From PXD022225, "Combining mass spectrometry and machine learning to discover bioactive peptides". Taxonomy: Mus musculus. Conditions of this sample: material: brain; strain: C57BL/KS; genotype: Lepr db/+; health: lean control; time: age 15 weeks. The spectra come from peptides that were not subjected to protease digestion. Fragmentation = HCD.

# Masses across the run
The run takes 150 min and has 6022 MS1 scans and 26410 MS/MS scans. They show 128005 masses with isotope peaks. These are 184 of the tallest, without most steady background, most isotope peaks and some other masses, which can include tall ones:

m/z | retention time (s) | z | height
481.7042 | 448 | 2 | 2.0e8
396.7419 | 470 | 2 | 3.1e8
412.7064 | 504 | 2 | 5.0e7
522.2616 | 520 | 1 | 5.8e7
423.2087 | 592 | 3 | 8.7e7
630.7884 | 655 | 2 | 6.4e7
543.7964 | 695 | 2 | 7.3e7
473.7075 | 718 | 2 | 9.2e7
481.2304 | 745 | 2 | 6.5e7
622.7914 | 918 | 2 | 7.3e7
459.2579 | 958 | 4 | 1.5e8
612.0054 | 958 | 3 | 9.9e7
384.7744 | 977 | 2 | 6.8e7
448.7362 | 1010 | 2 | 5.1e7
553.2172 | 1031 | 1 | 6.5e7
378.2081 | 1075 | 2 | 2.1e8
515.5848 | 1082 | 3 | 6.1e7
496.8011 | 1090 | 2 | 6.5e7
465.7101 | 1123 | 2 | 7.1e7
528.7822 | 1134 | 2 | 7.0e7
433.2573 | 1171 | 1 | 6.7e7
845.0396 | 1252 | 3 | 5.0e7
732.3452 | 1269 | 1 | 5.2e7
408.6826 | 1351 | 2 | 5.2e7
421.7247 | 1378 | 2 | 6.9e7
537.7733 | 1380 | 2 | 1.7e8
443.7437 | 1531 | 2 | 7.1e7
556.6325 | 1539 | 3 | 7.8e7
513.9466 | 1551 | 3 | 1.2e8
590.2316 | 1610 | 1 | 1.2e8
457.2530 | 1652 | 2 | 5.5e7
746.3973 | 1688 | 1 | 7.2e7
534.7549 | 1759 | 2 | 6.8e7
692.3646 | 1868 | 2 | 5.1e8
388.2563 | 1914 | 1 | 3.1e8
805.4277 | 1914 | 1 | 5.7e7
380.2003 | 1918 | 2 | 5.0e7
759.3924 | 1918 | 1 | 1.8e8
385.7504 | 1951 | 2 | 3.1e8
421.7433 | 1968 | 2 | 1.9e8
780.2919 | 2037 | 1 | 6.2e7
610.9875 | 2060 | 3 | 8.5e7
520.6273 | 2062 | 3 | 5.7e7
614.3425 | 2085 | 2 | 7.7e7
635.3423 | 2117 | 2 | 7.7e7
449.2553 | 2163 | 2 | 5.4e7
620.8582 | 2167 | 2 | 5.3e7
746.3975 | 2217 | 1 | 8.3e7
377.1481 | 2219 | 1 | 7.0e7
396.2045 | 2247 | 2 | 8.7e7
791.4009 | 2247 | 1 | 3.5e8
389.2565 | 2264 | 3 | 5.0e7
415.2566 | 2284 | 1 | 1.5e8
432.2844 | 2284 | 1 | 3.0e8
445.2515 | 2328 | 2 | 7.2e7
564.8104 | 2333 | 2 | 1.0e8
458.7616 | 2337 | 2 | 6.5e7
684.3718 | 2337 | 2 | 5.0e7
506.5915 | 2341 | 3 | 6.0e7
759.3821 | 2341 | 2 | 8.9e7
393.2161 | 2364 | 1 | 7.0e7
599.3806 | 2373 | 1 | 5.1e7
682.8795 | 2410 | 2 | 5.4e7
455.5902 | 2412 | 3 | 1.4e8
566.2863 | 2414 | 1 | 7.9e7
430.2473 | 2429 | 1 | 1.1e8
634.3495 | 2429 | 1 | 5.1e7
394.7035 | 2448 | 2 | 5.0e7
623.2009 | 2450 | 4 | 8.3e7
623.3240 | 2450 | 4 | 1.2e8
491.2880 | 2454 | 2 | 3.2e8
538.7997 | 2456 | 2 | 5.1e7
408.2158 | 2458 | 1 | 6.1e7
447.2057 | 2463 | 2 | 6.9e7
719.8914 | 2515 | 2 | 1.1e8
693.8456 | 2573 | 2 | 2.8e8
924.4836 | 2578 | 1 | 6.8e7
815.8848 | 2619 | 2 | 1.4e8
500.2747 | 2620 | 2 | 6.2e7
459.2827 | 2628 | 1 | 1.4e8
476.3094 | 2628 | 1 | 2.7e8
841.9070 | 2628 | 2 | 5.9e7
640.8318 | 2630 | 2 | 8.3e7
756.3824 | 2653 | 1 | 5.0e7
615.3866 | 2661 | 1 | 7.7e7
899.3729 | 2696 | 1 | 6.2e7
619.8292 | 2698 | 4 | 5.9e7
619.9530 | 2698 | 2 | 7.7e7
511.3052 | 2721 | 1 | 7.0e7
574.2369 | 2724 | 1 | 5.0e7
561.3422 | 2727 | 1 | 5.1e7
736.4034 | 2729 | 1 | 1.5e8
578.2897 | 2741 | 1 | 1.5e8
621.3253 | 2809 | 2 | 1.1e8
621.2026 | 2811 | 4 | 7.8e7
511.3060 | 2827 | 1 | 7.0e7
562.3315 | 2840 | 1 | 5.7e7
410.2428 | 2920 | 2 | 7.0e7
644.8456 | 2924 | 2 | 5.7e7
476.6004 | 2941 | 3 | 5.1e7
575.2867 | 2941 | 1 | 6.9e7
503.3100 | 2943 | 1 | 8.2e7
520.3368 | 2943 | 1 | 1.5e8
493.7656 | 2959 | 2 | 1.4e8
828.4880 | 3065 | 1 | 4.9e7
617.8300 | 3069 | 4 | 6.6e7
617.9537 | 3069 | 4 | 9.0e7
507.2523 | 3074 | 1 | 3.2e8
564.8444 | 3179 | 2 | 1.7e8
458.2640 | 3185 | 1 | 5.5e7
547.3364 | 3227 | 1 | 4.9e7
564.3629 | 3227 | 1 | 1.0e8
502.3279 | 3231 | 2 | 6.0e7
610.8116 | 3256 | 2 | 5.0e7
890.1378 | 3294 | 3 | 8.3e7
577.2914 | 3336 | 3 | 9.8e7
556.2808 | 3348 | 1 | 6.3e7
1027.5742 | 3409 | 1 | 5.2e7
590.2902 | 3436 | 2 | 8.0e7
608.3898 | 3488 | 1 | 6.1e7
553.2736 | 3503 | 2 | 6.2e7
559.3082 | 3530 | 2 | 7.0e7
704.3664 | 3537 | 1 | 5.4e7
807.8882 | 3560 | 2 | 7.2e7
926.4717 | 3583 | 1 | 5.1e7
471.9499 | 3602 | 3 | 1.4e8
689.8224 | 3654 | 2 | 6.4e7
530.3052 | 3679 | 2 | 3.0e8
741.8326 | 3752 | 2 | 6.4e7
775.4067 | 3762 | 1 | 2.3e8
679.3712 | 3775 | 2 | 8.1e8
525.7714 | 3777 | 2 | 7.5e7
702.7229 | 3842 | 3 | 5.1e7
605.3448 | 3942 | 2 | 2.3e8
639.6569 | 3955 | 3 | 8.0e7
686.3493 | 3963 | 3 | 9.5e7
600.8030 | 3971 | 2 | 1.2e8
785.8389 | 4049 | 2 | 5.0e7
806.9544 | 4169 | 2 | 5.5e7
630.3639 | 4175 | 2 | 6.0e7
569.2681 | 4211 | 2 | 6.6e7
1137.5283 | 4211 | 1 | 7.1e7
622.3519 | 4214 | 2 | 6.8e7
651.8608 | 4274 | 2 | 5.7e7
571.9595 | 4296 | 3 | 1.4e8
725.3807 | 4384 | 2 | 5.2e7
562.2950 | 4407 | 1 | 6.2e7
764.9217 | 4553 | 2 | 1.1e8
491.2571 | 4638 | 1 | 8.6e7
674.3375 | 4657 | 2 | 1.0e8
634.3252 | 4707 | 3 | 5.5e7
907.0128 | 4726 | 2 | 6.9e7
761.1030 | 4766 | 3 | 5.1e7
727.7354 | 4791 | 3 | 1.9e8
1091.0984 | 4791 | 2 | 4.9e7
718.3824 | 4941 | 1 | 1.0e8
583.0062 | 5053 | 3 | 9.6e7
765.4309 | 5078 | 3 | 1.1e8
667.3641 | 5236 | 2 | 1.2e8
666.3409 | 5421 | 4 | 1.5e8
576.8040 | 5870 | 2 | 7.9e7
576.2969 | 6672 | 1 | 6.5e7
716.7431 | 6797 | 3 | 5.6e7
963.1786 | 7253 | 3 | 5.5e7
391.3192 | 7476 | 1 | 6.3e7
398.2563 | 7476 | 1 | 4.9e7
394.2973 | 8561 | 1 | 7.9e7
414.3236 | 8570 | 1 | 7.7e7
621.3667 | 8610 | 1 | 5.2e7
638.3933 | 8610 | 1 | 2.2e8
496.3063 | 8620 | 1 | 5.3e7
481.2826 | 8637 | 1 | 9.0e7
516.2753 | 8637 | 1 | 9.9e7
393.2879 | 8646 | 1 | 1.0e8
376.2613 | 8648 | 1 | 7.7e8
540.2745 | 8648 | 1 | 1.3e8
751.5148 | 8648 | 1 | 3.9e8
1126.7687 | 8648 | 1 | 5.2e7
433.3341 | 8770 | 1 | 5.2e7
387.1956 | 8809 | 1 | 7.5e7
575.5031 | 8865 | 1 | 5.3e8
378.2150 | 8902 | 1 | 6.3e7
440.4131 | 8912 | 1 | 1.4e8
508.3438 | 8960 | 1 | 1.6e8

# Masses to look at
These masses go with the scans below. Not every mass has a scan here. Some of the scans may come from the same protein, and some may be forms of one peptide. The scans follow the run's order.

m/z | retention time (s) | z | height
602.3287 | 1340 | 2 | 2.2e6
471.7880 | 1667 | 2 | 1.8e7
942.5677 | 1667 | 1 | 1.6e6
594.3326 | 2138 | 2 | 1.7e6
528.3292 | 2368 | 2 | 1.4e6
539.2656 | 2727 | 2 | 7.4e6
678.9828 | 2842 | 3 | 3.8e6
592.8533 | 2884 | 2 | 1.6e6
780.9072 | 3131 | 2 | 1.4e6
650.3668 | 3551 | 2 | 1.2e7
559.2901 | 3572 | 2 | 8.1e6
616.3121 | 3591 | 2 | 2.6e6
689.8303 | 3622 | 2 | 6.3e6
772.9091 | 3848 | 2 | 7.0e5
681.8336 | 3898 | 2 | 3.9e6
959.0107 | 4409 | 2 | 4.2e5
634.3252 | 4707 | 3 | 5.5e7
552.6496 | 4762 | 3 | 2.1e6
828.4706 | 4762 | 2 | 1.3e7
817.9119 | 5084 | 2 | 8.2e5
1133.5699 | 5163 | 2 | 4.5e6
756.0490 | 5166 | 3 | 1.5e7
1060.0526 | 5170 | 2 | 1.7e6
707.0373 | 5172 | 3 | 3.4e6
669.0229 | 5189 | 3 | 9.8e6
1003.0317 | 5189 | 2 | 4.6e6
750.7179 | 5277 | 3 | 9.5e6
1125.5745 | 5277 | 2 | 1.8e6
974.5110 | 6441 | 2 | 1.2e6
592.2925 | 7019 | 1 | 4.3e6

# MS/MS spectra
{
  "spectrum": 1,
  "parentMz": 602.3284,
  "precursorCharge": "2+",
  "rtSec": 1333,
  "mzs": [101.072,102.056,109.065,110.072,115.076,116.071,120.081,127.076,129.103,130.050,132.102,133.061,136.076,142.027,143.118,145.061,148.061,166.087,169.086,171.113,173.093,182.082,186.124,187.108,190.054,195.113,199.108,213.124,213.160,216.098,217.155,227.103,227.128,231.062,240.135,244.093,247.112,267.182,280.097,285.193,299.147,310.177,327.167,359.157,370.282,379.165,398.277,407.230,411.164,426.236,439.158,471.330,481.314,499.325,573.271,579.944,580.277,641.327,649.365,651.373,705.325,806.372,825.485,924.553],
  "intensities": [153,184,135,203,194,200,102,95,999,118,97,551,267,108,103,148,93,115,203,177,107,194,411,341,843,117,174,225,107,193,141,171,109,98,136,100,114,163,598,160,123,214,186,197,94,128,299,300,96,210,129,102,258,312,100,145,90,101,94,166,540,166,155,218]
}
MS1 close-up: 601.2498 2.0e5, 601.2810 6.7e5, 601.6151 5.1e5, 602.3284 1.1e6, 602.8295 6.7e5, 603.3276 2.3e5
Fragment annotation: 133.061 (y1), 280.097 (y2), 379.165 (y3), 705.325 (y6), 806.372 (y7), 186.124 (b2), 285.193 (b3), 398.277 (b4), 499.325 (b5), 825.485 (b8), 924.553 (b9), 216.098 (y2-CH4SO), 641.327 (y6-CH4SO), 267.182 (b3-H2O), 481.314 (b5-H2O), 370.282 (a4), 471.330 (a5), 327.167 (int. PTQ), 426.236 (int. PTQV), 573.271 (int. PTQVM(+15.99)), 101.072 (Q immonium)
Proposed peptide: GKVLTPTQVM(+15.99)N 0.99
Protein: Phosphatidylethanolamine-binding protein 1 (Pebp1, P70296)

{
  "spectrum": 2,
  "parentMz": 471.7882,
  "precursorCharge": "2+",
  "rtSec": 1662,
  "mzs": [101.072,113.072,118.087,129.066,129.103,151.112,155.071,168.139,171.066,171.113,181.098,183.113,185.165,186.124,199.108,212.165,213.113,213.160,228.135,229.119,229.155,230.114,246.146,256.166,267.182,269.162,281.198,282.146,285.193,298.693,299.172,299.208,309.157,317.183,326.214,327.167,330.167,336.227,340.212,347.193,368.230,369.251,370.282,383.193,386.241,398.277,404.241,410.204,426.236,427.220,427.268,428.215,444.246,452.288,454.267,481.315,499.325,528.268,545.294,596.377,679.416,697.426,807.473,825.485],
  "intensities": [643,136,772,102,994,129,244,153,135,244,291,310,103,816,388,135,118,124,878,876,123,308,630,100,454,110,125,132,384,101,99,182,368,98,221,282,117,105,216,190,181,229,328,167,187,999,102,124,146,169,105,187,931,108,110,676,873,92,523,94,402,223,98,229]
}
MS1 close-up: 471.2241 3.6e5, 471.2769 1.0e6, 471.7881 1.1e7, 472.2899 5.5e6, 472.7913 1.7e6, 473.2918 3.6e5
Against scan 1, the neutral mass is about 261.08 Da lighter. The peaks in common include that scan's b2, b3, b4, b5 and b8. Moved by the same mass: scan 1's y3 to 118.087 (y1 here), y6 to 444.246 (y4 here), y7 to 545.294 (y5 here).
Fragment annotation: 118.087 (y1), 246.146 (y2), 347.193 (y3), 444.246 (y4), 545.294 (y5), 186.124 (b2), 285.193 (b3), 398.277 (b4), 499.325 (b5), 596.377 (b6), 298.693 (b6^2+), 697.426 (b7), 825.485 (b8), 228.135 (y2-H2O), 229.119 (y2-NH3), 330.167 (y3-NH3), 426.236 (y4-H2O), 427.220 (y4-NH3), 528.268 (y5-NH3), 267.182 (b3-H2O), 481.315 (b5-H2O), 679.416 (b7-H2O), 340.212 (b7-H2O^2+), 807.473 (b8-H2O), 404.241 (b8-H2O^2+), 370.282 (a4), 171.113 (int. TP-CO), 181.098 (int. TP-H2O), 185.165 (int. VL-CO), 199.108 (int. TP), 213.160 (int. VL), 230.114 (int. TQ), 309.157 (int. PTQ-H2O), 327.167 (int. PTQ), 428.215 (int. TPTQ), 101.072 (Q immonium)
Proposed peptide: GKVLTPTQV 0.99
Protein: Phosphatidylethanolamine-binding protein 1 (Pebp1, P70296)

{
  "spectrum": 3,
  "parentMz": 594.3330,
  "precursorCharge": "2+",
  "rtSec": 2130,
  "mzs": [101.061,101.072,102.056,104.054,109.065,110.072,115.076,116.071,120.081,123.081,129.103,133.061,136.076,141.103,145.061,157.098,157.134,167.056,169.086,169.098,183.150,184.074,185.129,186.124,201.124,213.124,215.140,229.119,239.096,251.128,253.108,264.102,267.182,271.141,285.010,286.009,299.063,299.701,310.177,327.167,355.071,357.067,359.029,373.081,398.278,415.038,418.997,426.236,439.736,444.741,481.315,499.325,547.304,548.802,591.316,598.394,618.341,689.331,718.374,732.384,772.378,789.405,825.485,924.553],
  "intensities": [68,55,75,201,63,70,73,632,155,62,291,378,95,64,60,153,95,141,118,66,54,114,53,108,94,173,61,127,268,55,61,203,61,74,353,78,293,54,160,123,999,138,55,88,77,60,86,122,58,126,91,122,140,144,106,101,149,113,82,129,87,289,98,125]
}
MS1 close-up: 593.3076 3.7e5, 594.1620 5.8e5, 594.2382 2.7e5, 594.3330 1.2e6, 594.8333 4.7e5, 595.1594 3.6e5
Relative to scan 1, this peptide measures about 15.99 Da lighter. Recurring here: that scan's b2, b4, b5, b8, b9 and y1. Moved by the same mass: that scan's y2 to 264.102, y6 to 689.331.
Fragment annotation: 133.061 (y1), 264.102 (y2), 689.331 (y6), 186.124 (b2), 398.278 (b4), 499.325 (b5), 825.485 (b8), 924.553 (b9), 169.098 (b2-NH3), 267.182 (b3-H2O), 481.315 (b5-H2O), 101.072 (Q immonium), 104.054 (M immonium)
Proposed peptide: GKVLTPTQVMN 0.99
Protein: Phosphatidylethanolamine-binding protein 1 (Pebp1, P70296)

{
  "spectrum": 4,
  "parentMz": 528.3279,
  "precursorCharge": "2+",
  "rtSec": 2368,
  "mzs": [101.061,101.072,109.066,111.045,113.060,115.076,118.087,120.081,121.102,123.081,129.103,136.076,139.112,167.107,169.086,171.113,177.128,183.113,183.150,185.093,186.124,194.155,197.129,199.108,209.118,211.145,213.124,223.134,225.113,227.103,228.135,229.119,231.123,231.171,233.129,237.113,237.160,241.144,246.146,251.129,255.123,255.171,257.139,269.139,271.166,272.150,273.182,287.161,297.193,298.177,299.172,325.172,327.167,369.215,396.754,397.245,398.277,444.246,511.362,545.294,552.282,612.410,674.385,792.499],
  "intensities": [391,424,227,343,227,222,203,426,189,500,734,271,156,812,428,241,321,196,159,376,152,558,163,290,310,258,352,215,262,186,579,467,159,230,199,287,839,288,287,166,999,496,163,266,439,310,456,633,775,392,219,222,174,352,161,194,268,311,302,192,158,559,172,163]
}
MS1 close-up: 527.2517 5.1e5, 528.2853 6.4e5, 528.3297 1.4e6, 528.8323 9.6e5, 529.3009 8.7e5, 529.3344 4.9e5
Against scan 2, this peptide measures about 113.08 Da heavier. Recurring here: that scan's y1, y2, y4 and y5. Shifted by that mass: that scan's b3 to 398.277 (b4 here), b4 to 511.362 (b5 here), b5 to 612.410 (b6 here).
Fragment annotation: 118.087 (y1), 246.146 (y2), 444.246 (y4), 545.294 (y5), 171.113 (b2), 398.277 (b4), 511.362 (b5), 612.410 (b6), 228.135 (y2-H2O), 229.119 (y2-NH3), 792.499 (b8-H2O), 396.754 (b8-H2O^2+), 397.245 (b8-NH3^2+), 101.072 (Q immonium)
Proposed peptide: LGKVLTPTQV 0.99
Protein: Phosphatidylethanolamine-binding protein 1 (Pebp1, P70296)

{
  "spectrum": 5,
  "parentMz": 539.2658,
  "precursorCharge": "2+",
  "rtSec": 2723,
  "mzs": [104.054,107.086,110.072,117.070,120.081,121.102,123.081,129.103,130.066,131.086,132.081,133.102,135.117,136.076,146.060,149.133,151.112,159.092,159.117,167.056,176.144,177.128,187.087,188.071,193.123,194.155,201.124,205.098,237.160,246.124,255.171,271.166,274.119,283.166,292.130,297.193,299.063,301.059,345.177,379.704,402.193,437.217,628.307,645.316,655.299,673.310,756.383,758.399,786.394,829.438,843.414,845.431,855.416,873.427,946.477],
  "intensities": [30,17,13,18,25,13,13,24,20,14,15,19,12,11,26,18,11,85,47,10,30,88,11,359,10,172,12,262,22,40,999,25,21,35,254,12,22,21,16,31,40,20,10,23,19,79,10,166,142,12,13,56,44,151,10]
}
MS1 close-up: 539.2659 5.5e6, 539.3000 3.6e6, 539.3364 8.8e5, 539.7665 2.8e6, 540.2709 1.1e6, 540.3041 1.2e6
Fragment annotation: 205.098 (y1), 292.130 (y2), 946.477 (y8), 402.193 (b3), 673.310 (b6), 786.394 (b7), 873.427 (b8), 437.217 (b8^2+), 187.087 (y1-H2O), 274.119 (y2-H2O), 655.299 (b6-H2O), 855.416 (b8-H2O), 645.316 (a6), 758.399 (a7), 845.431 (a8), 104.054 (M immonium), 159.092 (W immonium)
Proposed peptide: MNRPSSISW 0.99
Protein: Phosphatidylethanolamine-binding protein 1 (Pebp1, P70296)

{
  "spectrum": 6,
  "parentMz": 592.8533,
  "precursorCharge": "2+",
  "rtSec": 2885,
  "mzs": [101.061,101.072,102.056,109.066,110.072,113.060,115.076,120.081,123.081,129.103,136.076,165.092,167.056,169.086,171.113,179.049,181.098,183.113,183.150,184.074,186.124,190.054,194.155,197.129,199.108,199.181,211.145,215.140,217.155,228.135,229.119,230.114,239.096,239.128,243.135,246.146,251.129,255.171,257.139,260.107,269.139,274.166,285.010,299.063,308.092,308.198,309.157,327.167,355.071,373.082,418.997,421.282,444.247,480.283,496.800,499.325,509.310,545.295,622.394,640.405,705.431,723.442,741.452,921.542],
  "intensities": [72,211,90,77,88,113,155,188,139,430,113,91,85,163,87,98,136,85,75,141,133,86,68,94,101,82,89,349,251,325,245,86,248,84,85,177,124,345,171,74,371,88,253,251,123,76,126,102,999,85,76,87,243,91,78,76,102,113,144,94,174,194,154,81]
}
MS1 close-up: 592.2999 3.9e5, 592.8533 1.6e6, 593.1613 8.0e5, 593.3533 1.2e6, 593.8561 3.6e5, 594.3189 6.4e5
Against scan 4, this peptide measures about 129.05 Da heavier. The peaks in common include that scan's y2, y4 and y5. Shifted by that mass: scan 4's b5 to 640.405 (b6 here), b6 to 741.452 (b7 here).
Fragment annotation: 246.146 (y2), 444.247 (y4), 545.295 (y5), 243.135 (b2), 640.405 (b6), 741.452 (b7), 228.135 (y2-H2O), 229.119 (y2-NH3), 509.310 (b5-H2O), 622.394 (b6-H2O), 723.442 (b7-H2O), 921.542 (b9-H2O), 102.056 (a1), 215.140 (a2), 309.157 (int. PTQ-H2O), 327.167 (int. PTQ), 101.072 (Q immonium)
Proposed peptide: ELGKVLTPTQV 0.90
Protein: Phosphatidylethanolamine-binding protein 1 (Pebp1, P70296)

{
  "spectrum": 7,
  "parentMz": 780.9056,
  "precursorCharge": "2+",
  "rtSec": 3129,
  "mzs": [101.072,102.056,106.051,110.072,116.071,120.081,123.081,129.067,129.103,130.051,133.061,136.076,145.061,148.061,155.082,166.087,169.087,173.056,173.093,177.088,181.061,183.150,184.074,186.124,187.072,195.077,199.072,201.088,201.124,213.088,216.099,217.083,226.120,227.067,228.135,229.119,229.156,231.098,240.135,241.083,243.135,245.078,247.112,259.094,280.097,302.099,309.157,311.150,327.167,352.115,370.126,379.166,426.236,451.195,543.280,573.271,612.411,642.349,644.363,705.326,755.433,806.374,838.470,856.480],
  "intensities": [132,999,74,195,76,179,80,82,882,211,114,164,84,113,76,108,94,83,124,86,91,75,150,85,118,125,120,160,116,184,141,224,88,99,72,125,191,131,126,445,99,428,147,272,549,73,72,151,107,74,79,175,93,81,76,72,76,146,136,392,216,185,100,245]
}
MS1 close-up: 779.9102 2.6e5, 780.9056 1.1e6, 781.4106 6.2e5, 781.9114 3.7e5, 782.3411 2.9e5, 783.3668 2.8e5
Against scan 1, this peptide measures about 357.15 Da heavier. Recurring here: that scan's y1, y2, y3, y6 and y7. Shifted by that mass: scan 1's b2 to 543.280 (b5 here), b3 to 642.349 (b6 here), b4 to 755.433 (b7 here), b5 to 856.480 (b8 here).
Fragment annotation: 133.061 (y1), 280.097 (y2), 379.166 (y3), 705.326 (y6), 806.374 (y7), 245.078 (b2), 543.280 (b5), 642.349 (b6), 755.433 (b7), 856.480 (b8), 216.099 (y2-CH4SO), 227.067 (b2-H2O), 838.470 (b8-H2O), 217.083 (a2), 309.157 (int. PTQ-H2O), 327.167 (int. PTQ), 426.236 (int. PTQV), 573.271 (int. PTQVM(+15.99)), 101.072 (Q immonium), 102.056 (E immonium)
Proposed peptide: DELGKVLTPTQVM(+15.99)N 0.99
Protein: Phosphatidylethanolamine-binding protein 1 (Pebp1, P70296)

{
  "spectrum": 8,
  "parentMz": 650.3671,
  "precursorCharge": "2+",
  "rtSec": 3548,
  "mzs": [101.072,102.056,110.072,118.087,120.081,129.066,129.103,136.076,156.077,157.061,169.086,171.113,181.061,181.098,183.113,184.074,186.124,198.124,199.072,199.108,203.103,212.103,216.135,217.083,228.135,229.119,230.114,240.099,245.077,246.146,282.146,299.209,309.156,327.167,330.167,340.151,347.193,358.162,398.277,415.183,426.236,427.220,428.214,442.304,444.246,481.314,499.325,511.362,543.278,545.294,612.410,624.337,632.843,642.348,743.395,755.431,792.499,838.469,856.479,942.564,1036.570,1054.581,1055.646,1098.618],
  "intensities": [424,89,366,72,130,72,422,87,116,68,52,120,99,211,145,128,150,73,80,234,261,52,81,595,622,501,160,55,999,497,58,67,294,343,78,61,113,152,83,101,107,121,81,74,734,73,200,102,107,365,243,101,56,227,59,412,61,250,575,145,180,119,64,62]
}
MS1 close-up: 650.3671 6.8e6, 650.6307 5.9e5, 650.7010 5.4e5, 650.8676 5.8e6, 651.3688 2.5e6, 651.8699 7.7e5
Compared with scan 6, this peptide measures about 115.03 Da heavier. Recurring here: that scan's y2, y4 and y5. Moved by the same mass: that scan's b2 to 358.162 (b3 here), b6 to 755.431 (b7 here), b7 to 856.479 (b8 here).
Fragment annotation: 118.087 (y1), 246.146 (y2), 347.193 (y3), 444.246 (y4), 545.294 (y5), 942.564 (y9), 1055.646 (y10), 245.077 (b2), 358.162 (b3), 415.183 (b4), 543.278 (b5), 642.348 (b6), 755.431 (b7), 856.479 (b8), 1054.581 (b10), 228.135 (y2-H2O), 229.119 (y2-NH3), 426.236 (y4-H2O), 427.220 (y4-NH3), 340.151 (b3-H2O), 624.337 (b6-H2O), 838.469 (b8-H2O), 1036.570 (b10-H2O), 217.083 (a2), 330.167 (a3), 171.113 (int. LG), 181.098 (int. TP-H2O), 186.124 (int. GK), 199.108 (int. TP), 212.103 (int. TQ-H2O), 230.114 (int. TQ), 299.209 (int. LGK), 309.156 (int. PTQ-H2O), 327.167 (int. PTQ), 398.277 (int. LGKV), 428.214 (int. TPTQ), 442.304 (int. KVLT), 101.072 (Q immonium), 102.056 (E immonium)
Proposed peptide: DELGKVLTPTQV 0.99
Protein: Phosphatidylethanolamine-binding protein 1 (Pebp1, P70296)

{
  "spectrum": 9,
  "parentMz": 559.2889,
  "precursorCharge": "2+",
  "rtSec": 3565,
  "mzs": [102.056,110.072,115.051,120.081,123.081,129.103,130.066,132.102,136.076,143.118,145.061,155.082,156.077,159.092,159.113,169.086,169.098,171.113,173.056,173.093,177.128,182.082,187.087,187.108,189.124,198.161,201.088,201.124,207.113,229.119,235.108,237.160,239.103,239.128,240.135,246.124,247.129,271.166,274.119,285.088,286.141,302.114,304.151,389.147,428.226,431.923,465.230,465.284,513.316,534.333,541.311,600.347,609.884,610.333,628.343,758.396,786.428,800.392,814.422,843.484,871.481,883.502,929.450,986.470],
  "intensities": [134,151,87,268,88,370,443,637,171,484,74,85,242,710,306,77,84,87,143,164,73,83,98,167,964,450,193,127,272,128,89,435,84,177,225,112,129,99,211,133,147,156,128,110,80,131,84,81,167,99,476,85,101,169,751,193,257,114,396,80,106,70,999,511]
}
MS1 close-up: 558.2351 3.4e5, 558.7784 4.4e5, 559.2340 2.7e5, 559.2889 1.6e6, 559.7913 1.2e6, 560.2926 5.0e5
Fragment annotation: 132.102 (y1), 189.124 (y2), 304.151 (y3), 428.226 (b4), 541.311 (b5), 628.343 (b6), 814.422 (b7), 929.450 (b8), 465.230 (b8^2+), 986.470 (b9), 171.113 (y2-H2O), 286.141 (y3-H2O), 610.333 (b6-H2O), 513.316 (a5), 600.347 (a6), 786.428 (a7), 145.061 (int. DG-CO), 173.056 (int. DG), 201.124 (int. SI), 246.124 (int. SW-CO), 274.119 (int. SW), 302.114 (int. WD), 389.147 (int. SWD), 159.092 (W immonium)
Proposed peptide: RPSSISWDGL 0.99
Protein: Phosphatidylethanolamine-binding protein 1 (Pebp1, P70296)

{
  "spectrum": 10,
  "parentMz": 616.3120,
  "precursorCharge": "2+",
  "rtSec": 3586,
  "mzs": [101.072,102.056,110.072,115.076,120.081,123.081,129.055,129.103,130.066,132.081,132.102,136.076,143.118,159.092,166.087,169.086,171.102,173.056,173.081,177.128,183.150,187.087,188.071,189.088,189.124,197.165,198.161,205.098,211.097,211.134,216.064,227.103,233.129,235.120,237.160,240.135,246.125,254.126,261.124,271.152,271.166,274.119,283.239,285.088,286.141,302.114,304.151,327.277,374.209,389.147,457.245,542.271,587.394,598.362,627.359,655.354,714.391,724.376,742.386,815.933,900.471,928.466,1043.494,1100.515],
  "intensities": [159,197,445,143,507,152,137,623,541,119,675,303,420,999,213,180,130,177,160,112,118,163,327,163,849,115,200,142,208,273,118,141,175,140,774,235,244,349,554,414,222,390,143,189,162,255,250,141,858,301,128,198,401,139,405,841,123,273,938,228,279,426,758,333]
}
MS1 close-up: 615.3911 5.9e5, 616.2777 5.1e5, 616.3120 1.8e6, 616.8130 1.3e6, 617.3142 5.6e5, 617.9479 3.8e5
Compared with scan 9, the neutral mass is about 114.05 Da heavier. The peaks in common include scan 9's y1, y2 and y3. Shifted by that mass: scan 9's b4 to 542.271 (b5 here), b5 to 655.354 (b6 here), b6 to 742.386 (b7 here), b7 to 928.466 (b8 here), b8 to 1043.494 (b9 here).
Fragment annotation: 132.102 (y1), 189.124 (y2), 304.151 (y3), 271.152 (b2), 542.271 (b5), 655.354 (b6), 742.386 (b7), 928.466 (b8), 1043.494 (b9), 1100.515 (b10), 286.141 (y3-H2O), 254.126 (b2-NH3), 724.376 (b7-H2O), 627.359 (a6), 714.391 (a7), 900.471 (a8), 389.147 (int. SWD), 159.092 (W immonium)
Proposed peptide: NRPSSISWDGL 0.99
Protein: Phosphatidylethanolamine-binding protein 1 (Pebp1, P70296)

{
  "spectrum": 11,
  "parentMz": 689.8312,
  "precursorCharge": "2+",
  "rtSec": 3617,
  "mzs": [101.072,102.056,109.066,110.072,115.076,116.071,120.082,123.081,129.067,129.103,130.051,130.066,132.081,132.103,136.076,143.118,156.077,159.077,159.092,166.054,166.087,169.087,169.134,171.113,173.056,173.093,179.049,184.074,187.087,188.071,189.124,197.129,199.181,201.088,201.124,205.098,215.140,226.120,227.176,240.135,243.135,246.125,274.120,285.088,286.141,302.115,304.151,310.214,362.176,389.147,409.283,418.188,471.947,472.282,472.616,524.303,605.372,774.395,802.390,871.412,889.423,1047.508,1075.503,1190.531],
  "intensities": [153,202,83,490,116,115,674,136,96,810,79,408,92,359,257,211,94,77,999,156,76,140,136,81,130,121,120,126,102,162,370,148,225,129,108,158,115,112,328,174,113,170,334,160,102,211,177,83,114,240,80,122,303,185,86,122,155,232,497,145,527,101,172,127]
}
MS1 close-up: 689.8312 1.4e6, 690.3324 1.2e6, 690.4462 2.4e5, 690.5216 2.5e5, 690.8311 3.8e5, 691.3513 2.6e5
Relative to scan 10, this peptide measures about 147.04 Da heavier. The peaks in common include scan 10's y1, y2 and y3. Shifted by that mass: scan 10's b2 to 418.188 (b3 here), b6 to 802.390 (b7 here), b7 to 889.423 (b8 here), b8 to 1075.503 (b9 here), b9 to 1190.531 (b10 here).
Fragment annotation: 132.103 (y1), 189.124 (y2), 304.151 (y3), 418.188 (b3), 802.390 (b7), 889.423 (b8), 1075.503 (b9), 1190.531 (b10), 171.113 (y2-H2O), 286.141 (y3-H2O), 871.412 (b8-H2O), 774.395 (a7), 1047.508 (a9), 389.147 (int. SWD), 159.092 (W immonium)
Proposed peptide: M(+15.99)NRPSSISWDGL 0.99
Protein: Phosphatidylethanolamine-binding protein 1 (Pebp1, P70296)

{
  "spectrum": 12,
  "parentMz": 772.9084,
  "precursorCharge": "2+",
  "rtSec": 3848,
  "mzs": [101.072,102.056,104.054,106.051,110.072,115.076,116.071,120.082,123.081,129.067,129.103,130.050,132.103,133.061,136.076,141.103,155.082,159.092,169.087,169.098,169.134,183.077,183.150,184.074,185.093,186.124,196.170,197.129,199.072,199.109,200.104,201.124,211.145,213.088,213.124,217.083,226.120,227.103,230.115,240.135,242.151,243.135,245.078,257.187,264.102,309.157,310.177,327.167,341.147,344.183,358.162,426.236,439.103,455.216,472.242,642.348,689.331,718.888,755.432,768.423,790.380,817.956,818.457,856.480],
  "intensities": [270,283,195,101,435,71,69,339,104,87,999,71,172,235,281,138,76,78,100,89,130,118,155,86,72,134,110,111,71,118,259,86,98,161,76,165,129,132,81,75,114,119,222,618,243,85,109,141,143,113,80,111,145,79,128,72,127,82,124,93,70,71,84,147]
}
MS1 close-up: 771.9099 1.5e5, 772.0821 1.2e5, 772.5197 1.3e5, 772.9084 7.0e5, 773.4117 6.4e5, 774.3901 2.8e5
Against scan 7, this peptide measures about 15.99 Da lighter. The peaks in common include that scan's b2, b6, b7, b8 and y1. Shifted by that mass: scan 7's y2 to 264.102, y6 to 689.331, y7 to 790.380.
Fragment annotation: 133.061 (y1), 264.102 (y2), 689.331 (y6), 790.380 (y7), 245.078 (b2), 358.162 (b3), 642.348 (b6), 755.432 (b7), 856.480 (b8), 217.083 (a2), 101.072 (Q immonium), 102.056 (E immonium), 104.054 (M immonium)
Proposed peptide: DELGKVLTPTQVMN 0.99
Protein: Phosphatidylethanolamine-binding protein 1 (Pebp1, P70296)

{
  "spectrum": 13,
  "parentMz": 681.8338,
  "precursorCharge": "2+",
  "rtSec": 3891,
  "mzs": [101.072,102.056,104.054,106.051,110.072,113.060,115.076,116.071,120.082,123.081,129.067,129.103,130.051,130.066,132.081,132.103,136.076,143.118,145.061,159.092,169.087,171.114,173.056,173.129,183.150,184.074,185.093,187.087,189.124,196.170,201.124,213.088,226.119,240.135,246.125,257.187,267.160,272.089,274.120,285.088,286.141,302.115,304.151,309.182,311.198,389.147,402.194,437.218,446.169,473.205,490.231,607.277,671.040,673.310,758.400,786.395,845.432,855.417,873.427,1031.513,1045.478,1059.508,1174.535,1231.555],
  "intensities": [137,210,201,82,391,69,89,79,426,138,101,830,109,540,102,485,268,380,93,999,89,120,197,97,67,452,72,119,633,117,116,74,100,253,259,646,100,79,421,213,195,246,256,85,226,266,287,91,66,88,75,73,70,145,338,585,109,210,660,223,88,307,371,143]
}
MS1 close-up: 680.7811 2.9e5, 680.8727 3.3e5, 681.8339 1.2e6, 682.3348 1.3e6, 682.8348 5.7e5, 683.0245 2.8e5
Relative to scan 11, this peptide measures about 15.99 Da lighter. Recurring here: that scan's y1, y2 and y3. Moved by the same mass: that scan's b3 to 402.194, b7 to 786.395, b8 to 873.427, b9 to 1059.508, b10 to 1174.535.
Fragment annotation: 132.103 (y1), 189.124 (y2), 304.151 (y3), 490.231 (y4), 402.194 (b3), 673.310 (b6), 786.395 (b7), 873.427 (b8), 437.218 (b8^2+), 1059.508 (b9), 1174.535 (b10), 1231.555 (b11), 171.114 (y2-H2O), 286.141 (y3-H2O), 855.417 (b8-H2O), 607.277 (b11-H2O^2+), 758.400 (a7), 845.432 (a8), 1031.513 (a9), 389.147 (int. SWD), 446.169 (int. SWDG), 104.054 (M immonium), 159.092 (W immonium)
Proposed peptide: MNRPSSISWDGL 0.99
Protein: Phosphatidylethanolamine-binding protein 1 (Pebp1, P70296)

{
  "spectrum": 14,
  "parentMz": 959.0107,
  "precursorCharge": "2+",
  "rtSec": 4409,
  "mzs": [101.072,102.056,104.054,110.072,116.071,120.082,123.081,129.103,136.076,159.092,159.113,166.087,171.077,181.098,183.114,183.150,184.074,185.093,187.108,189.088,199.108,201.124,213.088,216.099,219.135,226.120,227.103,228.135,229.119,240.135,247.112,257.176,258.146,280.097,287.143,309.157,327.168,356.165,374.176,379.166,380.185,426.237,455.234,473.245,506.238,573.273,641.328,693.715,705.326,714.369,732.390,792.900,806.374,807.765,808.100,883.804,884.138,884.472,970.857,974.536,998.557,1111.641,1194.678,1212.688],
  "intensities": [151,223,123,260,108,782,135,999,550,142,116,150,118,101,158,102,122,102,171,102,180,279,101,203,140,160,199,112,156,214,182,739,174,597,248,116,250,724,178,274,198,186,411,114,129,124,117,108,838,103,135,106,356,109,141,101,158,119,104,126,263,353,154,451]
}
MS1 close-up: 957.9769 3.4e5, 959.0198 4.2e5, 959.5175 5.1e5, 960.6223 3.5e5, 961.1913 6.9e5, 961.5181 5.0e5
Relative to scan 7, the neutral mass is about 356.21 Da heavier. Recurring here: that scan's y2, y3, y6 and y7. Moved by the same mass: that scan's b6 to 998.557 (b10 here), b7 to 1111.641 (b11 here), b8 to 1212.688 (b12 here).
Fragment annotation: 280.097 (y2), 379.166 (y3), 705.326 (y6), 806.374 (y7), 258.146 (b3), 714.369 (b7), 998.557 (b10), 1111.641 (b11), 1212.688 (b12), 216.099 (y2-CH4SO), 641.328 (y6-CH4SO), 240.135 (b3-H2O), 1194.678 (b12-H2O), 884.472 (b17-NH3^2+), 129.103 (a2), 309.157 (int. PTQ-H2O), 327.168 (int. PTQ), 426.237 (int. PTQV), 573.273 (int. PTQVM(+15.99)), 101.072 (Q immonium), 102.056 (E immonium), 104.054 (M immonium)
Proposed peptide: GVTVDELGKVLTPTQVM(+15.99)N 0.90
Protein: Phosphatidylethanolamine-binding protein 1 (Pebp1, P70296)

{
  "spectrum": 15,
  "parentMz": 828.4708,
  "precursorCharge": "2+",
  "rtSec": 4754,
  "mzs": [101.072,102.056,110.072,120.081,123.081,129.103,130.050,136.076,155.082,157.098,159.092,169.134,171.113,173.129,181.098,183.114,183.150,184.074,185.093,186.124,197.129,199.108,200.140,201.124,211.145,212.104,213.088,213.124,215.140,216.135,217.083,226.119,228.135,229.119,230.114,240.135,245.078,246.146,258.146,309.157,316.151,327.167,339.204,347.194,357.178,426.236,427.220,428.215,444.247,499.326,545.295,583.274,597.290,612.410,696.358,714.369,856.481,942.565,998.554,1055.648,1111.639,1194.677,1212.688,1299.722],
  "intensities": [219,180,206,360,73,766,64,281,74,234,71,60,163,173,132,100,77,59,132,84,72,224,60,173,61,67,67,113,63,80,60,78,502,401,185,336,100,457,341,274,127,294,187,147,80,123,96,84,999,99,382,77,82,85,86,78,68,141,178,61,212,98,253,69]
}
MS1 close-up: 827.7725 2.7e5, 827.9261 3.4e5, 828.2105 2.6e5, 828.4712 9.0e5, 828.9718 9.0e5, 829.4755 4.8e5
Relative to scan 8, the neutral mass is about 356.21 Da heavier. Recurring here: scan 8's y2, y3, y4, y5, y9 and y10. Shifted by that mass: scan 8's b3 to 714.369 (b7 here), b6 to 998.554 (b10 here), b7 to 1111.639 (b11 here), b8 to 1212.688 (b12 here).
Fragment annotation: 246.146 (y2), 347.194 (y3), 444.247 (y4), 545.295 (y5), 942.565 (y9), 1055.648 (y10), 1299.722 (y12), 157.098 (b2), 258.146 (b3), 714.369 (b7), 998.554 (b10), 1111.639 (b11), 1212.688 (b12), 228.135 (y2-H2O), 229.119 (y2-NH3), 426.236 (y4-H2O), 427.220 (y4-NH3), 240.135 (b3-H2O), 339.204 (b4-H2O), 583.274 (b6-H2O), 696.358 (b7-H2O), 1194.677 (b12-H2O), 129.103 (a2), 171.113 (int. LG), 173.129 (int. VT-CO), 181.098 (int. TP-H2O), 183.114 (int. VT-H2O), 186.124 (int. GK), 197.129 (int. LT-H2O), 199.108 (int. TP), 201.124 (int. VT), 212.104 (int. TQ-H2O), 215.140 (int. LT), 217.083 (int. DE-CO), 230.114 (int. TQ), 245.078 (int. DE), 309.157 (int. PTQ-H2O), 316.151 (int. TVD), 327.167 (int. PTQ), 428.215 (int. TPTQ), 101.072 (Q immonium), 102.056 (E immonium)
Proposed peptide: GVTVDELGKVLTPTQV 0.99
Protein: Phosphatidylethanolamine-binding protein 1 (Pebp1, P70296)

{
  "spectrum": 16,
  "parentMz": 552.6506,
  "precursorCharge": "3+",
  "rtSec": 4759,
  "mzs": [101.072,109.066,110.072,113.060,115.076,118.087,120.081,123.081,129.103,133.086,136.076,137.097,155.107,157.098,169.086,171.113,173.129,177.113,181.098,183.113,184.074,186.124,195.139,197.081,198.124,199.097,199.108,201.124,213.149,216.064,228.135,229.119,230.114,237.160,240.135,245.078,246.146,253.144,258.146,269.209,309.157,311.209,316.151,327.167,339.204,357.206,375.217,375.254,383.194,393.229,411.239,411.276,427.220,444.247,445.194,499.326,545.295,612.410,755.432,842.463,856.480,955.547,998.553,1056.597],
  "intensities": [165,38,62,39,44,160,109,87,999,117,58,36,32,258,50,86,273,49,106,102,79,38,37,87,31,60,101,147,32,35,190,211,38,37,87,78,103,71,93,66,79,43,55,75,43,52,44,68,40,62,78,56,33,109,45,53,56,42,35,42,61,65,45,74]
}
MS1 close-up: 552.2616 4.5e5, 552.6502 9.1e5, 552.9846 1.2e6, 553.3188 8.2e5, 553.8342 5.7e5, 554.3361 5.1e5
The same neutral mass as scan 15, in a different charge state and at about the same time. Shared peaks include that scan's b2, b3, b10, y2, y4 and y5.
Fragment annotation: 118.087 (y1), 246.146 (y2), 444.247 (y4), 545.295 (y5), 157.098 (b2), 258.146 (b3), 998.553 (b10), 228.135 (y2-H2O), 229.119 (y2-NH3), 427.220 (y4-NH3), 240.135 (b3-H2O), 339.204 (b4-H2O), 129.103 (a2), 309.157 (int. PTQ-H2O), 316.151 (int. TVD), 327.167 (int. PTQ), 445.194 (int. TVDE), 101.072 (Q immonium)
Proposed peptide: GVTVDELGKVLTPTQV 0.99
Protein: Phosphatidylethanolamine-binding protein 1 (Pebp1, P70296)

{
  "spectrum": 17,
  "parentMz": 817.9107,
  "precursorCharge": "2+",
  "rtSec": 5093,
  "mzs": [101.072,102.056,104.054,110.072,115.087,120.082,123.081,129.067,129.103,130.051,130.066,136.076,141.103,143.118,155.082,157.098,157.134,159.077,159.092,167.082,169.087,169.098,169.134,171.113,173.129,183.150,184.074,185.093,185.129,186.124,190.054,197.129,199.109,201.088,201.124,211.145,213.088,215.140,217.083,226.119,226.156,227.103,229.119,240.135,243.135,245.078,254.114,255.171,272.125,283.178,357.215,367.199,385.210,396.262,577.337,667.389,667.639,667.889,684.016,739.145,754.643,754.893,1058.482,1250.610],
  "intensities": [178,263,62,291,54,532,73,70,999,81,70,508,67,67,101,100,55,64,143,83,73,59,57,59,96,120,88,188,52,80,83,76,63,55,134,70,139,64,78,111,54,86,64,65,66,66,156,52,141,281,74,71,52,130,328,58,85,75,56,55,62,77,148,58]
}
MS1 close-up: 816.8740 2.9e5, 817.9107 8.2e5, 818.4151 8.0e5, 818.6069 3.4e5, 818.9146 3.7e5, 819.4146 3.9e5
Fragment annotation: 577.337 (y5), 1250.610 (y11), 185.093 (b2), 272.125 (b3), 385.210 (b4), 1058.482 (b10), 167.082 (b2-H2O), 254.114 (b3-H2O), 367.199 (b4-H2O), 157.098 (a2), 357.215 (a4), 283.178 (int. PGK), 396.262 (int. PGKL), 136.076 (Y immonium), 159.092 (W immonium)
Proposed peptide: PSSISWDGLDPGKLY 0.90
Protein: Phosphatidylethanolamine-binding protein 1 (Pebp1, P70296)

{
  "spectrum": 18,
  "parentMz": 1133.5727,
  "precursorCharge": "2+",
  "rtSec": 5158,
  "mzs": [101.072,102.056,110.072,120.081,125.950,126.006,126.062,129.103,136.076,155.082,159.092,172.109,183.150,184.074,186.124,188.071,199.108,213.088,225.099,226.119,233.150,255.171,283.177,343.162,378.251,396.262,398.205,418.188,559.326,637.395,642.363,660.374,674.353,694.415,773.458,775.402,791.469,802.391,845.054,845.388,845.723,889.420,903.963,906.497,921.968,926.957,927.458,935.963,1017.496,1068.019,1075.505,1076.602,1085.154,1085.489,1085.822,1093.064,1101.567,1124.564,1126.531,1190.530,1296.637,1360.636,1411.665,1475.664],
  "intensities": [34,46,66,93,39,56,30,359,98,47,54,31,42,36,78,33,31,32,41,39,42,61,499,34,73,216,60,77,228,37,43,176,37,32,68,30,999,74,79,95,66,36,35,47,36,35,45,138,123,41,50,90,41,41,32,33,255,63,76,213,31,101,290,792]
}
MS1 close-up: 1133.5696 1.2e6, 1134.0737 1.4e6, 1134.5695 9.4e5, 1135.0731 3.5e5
Compared with scan 11, the neutral mass is about 887.48 Da heavier. Shared peaks include that scan's b3, b7, b8, b9 and b10. Moved by the same mass: that scan's y2 to 1076.602 (y10 here).
Fragment annotation: 233.150 (y2), 637.395 (y5), 694.415 (y6), 791.469 (y7), 906.497 (y8), 1076.602 (y10), 418.188 (b3), 802.391 (b7), 889.420 (b8), 1075.505 (b9), 1190.530 (b10), 1360.636 (b12), 1475.664 (b13), 935.963 (b17^2+), 1017.496 (b18^2+), 1068.019 (b19^2+), 773.458 (y7-H2O), 1126.531 (b10-CH4SO), 1296.637 (b12-CH4SO), 1411.665 (b13-CH4SO), 926.957 (b17-H2O^2+), 927.458 (b17-NH3^2+), 1101.567 (precursor-CH4SO^2+), 1124.564 (precursor-H2O^2+), 155.082 (int. PG), 186.124 (int. GK), 213.088 (int. DP), 283.177 (int. PGK), 396.262 (int. PGKL), 398.205 (int. DPGK), 559.326 (int. PGKLY), 660.374 (int. PGKLYT), 136.076 (Y immonium), 159.092 (W immonium)
Proposed peptide: M(+15.99)NRPSSISWDGLDPGKLYTL 0.99
Protein: Phosphatidylethanolamine-binding protein 1 (Pebp1, P70296)

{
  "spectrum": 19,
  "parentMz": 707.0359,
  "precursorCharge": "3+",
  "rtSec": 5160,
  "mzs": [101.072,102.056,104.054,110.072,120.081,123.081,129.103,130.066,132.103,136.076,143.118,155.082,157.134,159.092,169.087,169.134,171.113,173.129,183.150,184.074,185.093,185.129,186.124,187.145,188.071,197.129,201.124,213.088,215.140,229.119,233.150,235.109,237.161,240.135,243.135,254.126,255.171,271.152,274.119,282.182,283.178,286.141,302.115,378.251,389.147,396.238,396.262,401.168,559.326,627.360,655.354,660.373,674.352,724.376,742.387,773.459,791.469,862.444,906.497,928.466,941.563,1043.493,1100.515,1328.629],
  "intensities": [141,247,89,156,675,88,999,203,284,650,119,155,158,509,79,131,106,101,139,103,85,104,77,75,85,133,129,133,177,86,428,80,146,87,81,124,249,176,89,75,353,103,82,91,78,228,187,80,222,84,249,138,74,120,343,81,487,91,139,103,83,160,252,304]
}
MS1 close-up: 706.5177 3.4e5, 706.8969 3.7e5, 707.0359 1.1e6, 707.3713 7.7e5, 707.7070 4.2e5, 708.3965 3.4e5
Compared with scan 10, the neutral mass is about 887.48 Da heavier. Shared peaks include that scan's b2, b6, b7, b8, b9, b10 and y1.
Fragment annotation: 132.103 (y1), 233.150 (y2), 791.469 (y7), 396.238 (y7^2+), 906.497 (y8), 271.152 (b2), 655.354 (b6), 742.387 (b7), 928.466 (b8), 1043.493 (b9), 1100.515 (b10), 1328.629 (b12), 862.444 (b16^2+), 215.140 (y2-H2O), 773.459 (y7-H2O), 254.126 (b2-NH3), 724.376 (b7-H2O), 627.360 (a6), 143.118 (int. GL-CO), 155.082 (int. PG), 171.113 (int. GL), 173.129 (int. SI-CO), 185.093 (int. PS), 186.124 (int. GK), 201.124 (int. SI), 213.088 (int. DP), 229.119 (int. LD), 274.119 (int. SW), 283.178 (int. PGK), 286.141 (int. DGL), 302.115 (int. WD), 389.147 (int. SWD), 396.262 (int. PGKL), 401.168 (int. DGLD), 559.326 (int. PGKLY), 660.373 (int. PGKLYT), 136.076 (Y immonium), 159.092 (W immonium)
Proposed peptide: NRPSSISWDGLDPGKLYTL 0.99
Protein: Phosphatidylethanolamine-binding protein 1 (Pebp1, P70296)

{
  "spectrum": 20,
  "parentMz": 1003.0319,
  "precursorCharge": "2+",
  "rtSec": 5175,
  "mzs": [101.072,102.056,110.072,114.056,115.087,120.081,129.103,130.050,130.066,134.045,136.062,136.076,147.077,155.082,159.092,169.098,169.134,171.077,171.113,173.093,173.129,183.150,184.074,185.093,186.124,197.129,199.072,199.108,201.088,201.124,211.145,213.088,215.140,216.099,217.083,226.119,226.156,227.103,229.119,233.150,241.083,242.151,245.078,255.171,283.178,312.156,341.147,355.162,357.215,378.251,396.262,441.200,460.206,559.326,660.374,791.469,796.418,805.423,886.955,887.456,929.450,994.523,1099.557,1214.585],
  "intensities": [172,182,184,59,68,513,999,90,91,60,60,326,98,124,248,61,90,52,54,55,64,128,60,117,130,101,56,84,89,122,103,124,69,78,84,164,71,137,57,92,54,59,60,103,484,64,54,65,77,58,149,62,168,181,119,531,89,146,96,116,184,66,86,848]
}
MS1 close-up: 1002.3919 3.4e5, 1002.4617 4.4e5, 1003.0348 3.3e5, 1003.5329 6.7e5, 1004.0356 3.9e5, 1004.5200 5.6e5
Relative to scan 19, the neutral mass is about 114.04 Da lighter. Shared peaks include scan 19's y2 and y7. Moved by the same mass, divided by the ion's charge: scan 19's b9 to 929.450 (b8 here), b12 to 1214.585 (b11 here), b16^2+ to 805.423 (b15^2+ here).
Fragment annotation: 233.150 (y2), 791.469 (y7), 929.450 (b8), 1099.557 (b10), 1214.585 (b11), 805.423 (b15^2+), 886.955 (b16^2+), 215.140 (y2-H2O), 796.418 (b7-H2O), 283.178 (int. PGK), 396.262 (int. PGKL), 559.326 (int. PGKLY), 660.374 (int. PGKLYT), 136.076 (Y immonium), 159.092 (W immonium), 887.456 (b16^2+ isotope)
Proposed peptide: RPSSISWDGLDPGKLYTL 0.90
Protein: Phosphatidylethanolamine-binding protein 1 (Pebp1, P70296)

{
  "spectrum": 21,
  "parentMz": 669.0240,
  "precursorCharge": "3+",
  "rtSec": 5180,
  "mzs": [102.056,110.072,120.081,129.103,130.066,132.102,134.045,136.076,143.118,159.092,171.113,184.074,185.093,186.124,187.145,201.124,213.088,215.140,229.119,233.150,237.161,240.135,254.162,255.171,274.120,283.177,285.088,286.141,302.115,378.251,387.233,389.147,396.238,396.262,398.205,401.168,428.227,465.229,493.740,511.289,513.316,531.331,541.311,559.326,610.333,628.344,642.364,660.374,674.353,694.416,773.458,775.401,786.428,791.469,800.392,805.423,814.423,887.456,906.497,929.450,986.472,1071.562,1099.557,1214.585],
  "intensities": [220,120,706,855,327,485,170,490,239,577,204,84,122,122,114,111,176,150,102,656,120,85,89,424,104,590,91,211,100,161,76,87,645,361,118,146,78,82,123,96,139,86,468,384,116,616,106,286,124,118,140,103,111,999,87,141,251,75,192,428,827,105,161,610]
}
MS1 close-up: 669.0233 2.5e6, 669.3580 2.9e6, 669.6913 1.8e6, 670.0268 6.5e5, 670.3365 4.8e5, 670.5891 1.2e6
Same neutral mass as scan 20, at another charge and at about the same time. Shared peaks include that scan's b8, b10, b11, b15^2+, y2 and y7.
Fragment annotation: 132.102 (y1), 233.150 (y2), 694.416 (y6), 791.469 (y7), 396.238 (y7^2+), 906.497 (y8), 254.162 (b2), 428.227 (b4), 541.311 (b5), 628.344 (b6), 814.423 (b7), 929.450 (b8), 465.229 (b8^2+), 986.472 (b9), 493.740 (b9^2+), 1099.557 (b10), 1214.585 (b11), 805.423 (b15^2+), 215.140 (y2-H2O), 773.458 (y7-H2O), 387.233 (y7-H2O^2+), 610.333 (b6-H2O), 513.316 (a5), 786.428 (a7), 1071.562 (a10), 143.118 (int. GL-CO), 171.113 (int. GL), 185.093 (int. PS), 186.124 (int. GK), 201.124 (int. SI), 213.088 (int. DP), 229.119 (int. LD), 274.120 (int. SW), 283.177 (int. PGK), 286.141 (int. DGL), 302.115 (int. WD), 389.147 (int. SWD), 396.262 (int. PGKL), 398.205 (int. DPGK), 401.168 (int. DGLD), 559.326 (int. PGKLY), 660.374 (int. PGKLYT), 136.076 (Y immonium), 159.092 (W immonium)
Proposed peptide: RPSSISWDGLDPGKLYTL 0.99
Protein: Phosphatidylethanolamine-binding protein 1 (Pebp1, P70296)

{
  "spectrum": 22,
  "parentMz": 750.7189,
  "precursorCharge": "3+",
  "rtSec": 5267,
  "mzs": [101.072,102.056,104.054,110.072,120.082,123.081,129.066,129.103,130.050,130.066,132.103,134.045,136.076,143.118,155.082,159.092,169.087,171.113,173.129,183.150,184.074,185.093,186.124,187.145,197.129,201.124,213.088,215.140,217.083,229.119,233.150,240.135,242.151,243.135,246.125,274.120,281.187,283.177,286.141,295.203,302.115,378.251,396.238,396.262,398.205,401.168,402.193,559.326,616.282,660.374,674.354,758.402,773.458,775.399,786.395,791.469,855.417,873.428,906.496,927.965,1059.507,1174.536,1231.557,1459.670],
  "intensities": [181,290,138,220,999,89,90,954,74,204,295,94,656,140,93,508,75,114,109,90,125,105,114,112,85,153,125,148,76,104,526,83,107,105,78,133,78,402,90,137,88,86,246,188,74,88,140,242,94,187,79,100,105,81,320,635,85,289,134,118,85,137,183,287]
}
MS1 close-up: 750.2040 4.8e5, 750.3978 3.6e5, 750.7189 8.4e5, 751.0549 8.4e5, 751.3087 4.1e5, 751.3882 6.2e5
Against scan 18, this peptide measures about 16.00 Da lighter. The peaks in common include scan 18's y2, y7 and y8. Moved by the same mass: that scan's b3 to 402.193, b7 to 786.395, b8 to 873.428, b9 to 1059.507, b10 to 1174.536.
Fragment annotation: 132.103 (y1), 233.150 (y2), 791.469 (y7), 396.238 (y7^2+), 906.496 (y8), 402.193 (b3), 786.395 (b7), 873.428 (b8), 1059.507 (b9), 1174.536 (b10), 1231.557 (b11), 616.282 (b11^2+), 1459.670 (b13), 927.965 (b17^2+), 215.140 (y2-H2O), 773.458 (y7-H2O), 855.417 (b8-H2O), 758.402 (a7), 143.118 (int. GL-CO), 155.082 (int. PG), 171.113 (int. GL), 173.129 (int. SI-CO), 185.093 (int. PS), 186.124 (int. GK), 201.124 (int. SI), 213.088 (int. DP), 229.119 (int. LD), 246.125 (int. SW-CO), 274.120 (int. SW), 283.177 (int. PGK), 286.141 (int. DGL), 302.115 (int. WD), 396.262 (int. PGKL), 398.205 (int. DPGK), 401.168 (int. DGLD), 559.326 (int. PGKLY), 660.374 (int. PGKLYT), 104.054 (M immonium), 136.076 (Y immonium), 159.092 (W immonium)
Proposed peptide: MNRPSSISWDGLDPGKLYTL 0.99
Protein: Phosphatidylethanolamine-binding protein 1 (Pebp1, P70296)

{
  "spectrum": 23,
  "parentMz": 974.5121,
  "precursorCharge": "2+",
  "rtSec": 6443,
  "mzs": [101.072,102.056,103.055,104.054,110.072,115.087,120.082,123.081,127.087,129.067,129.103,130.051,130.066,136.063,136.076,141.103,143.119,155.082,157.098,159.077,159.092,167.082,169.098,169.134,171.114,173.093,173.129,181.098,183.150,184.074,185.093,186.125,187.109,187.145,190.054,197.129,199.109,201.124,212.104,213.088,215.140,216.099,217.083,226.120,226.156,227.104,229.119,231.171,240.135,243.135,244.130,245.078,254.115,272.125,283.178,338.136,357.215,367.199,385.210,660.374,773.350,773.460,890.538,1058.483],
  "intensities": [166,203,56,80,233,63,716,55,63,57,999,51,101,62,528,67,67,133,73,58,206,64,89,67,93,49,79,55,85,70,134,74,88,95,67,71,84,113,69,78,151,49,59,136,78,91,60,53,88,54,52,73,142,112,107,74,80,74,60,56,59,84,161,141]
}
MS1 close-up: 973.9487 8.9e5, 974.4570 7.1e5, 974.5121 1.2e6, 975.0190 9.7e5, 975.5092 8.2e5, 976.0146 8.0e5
Relative to scan 17, the neutral mass is about 313.20 Da heavier. The peaks in common include that scan's b2, b3, b4 and b10. Moved by the same mass: scan 17's y5 to 890.538 (y8 here).
Fragment annotation: 231.171 (y2), 890.538 (y8), 185.093 (b2), 272.125 (b3), 385.210 (b4), 773.350 (b7), 1058.483 (b10), 167.082 (b2-H2O), 254.115 (b3-H2O), 367.199 (b4-H2O), 157.098 (a2), 244.130 (a3), 357.215 (a4), 283.178 (int. PGK), 660.374 (int. PGKLYT), 136.076 (Y immonium), 159.092 (W immonium)
Proposed peptide: PSSISWDGLDPGKLYTLV 0.90
Protein: Phosphatidylethanolamine-binding protein 1 (Pebp1, P70296)

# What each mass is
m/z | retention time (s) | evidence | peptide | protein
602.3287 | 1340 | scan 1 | GKVLTPTQVM(+15.99)N | Pebp1
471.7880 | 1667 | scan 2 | GKVLTPTQV | Pebp1
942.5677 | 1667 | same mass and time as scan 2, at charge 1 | GKVLTPTQV | Pebp1
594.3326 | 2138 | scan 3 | GKVLTPTQVMN | Pebp1
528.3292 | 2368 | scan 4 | LGKVLTPTQV | Pebp1
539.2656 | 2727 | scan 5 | MNRPSSISW | Pebp1
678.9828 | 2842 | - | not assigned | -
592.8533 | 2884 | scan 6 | ELGKVLTPTQV | Pebp1
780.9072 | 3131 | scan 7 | DELGKVLTPTQVM(+15.99)N | Pebp1
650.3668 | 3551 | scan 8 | DELGKVLTPTQV | Pebp1
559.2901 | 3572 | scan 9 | RPSSISWDGL | Pebp1
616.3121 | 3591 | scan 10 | NRPSSISWDGL | Pebp1
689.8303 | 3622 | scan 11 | M(+15.99)NRPSSISWDGL | Pebp1
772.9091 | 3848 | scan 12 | DELGKVLTPTQVMN | Pebp1
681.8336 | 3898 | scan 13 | MNRPSSISWDGL | Pebp1
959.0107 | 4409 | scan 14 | GVTVDELGKVLTPTQVM(+15.99)N | Pebp1
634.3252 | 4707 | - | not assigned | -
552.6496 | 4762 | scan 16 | GVTVDELGKVLTPTQV | Pebp1
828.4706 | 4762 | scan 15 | GVTVDELGKVLTPTQV | Pebp1
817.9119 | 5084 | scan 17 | PSSISWDGLDPGKLY | Pebp1
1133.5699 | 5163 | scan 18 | M(+15.99)NRPSSISWDGLDPGKLYTL | Pebp1
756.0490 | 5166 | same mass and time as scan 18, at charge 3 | M(+15.99)NRPSSISWDGLDPGKLYTL | Pebp1
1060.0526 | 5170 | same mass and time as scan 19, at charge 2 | NRPSSISWDGLDPGKLYTL | Pebp1
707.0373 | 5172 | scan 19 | NRPSSISWDGLDPGKLYTL | Pebp1
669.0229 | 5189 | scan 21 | RPSSISWDGLDPGKLYTL | Pebp1
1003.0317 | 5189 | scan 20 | RPSSISWDGLDPGKLYTL | Pebp1
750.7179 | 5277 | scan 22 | MNRPSSISWDGLDPGKLYTL | Pebp1
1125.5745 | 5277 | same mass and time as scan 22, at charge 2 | MNRPSSISWDGLDPGKLYTL | Pebp1
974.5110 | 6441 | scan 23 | PSSISWDGLDPGKLYTLV | Pebp1
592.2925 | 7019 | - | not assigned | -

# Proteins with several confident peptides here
- Scans 1, 2, 3, 4, 5, 6, 7, 8, 9, 10, 11, 12, 13, 14, 15, 16, 17, 18, 19, 20, 21, 22 and 23: 17 peptides of Phosphatidylethanolamine-binding protein 1 (Pebp1, P70296). These scans cover residues 31-67 of its 187 residues.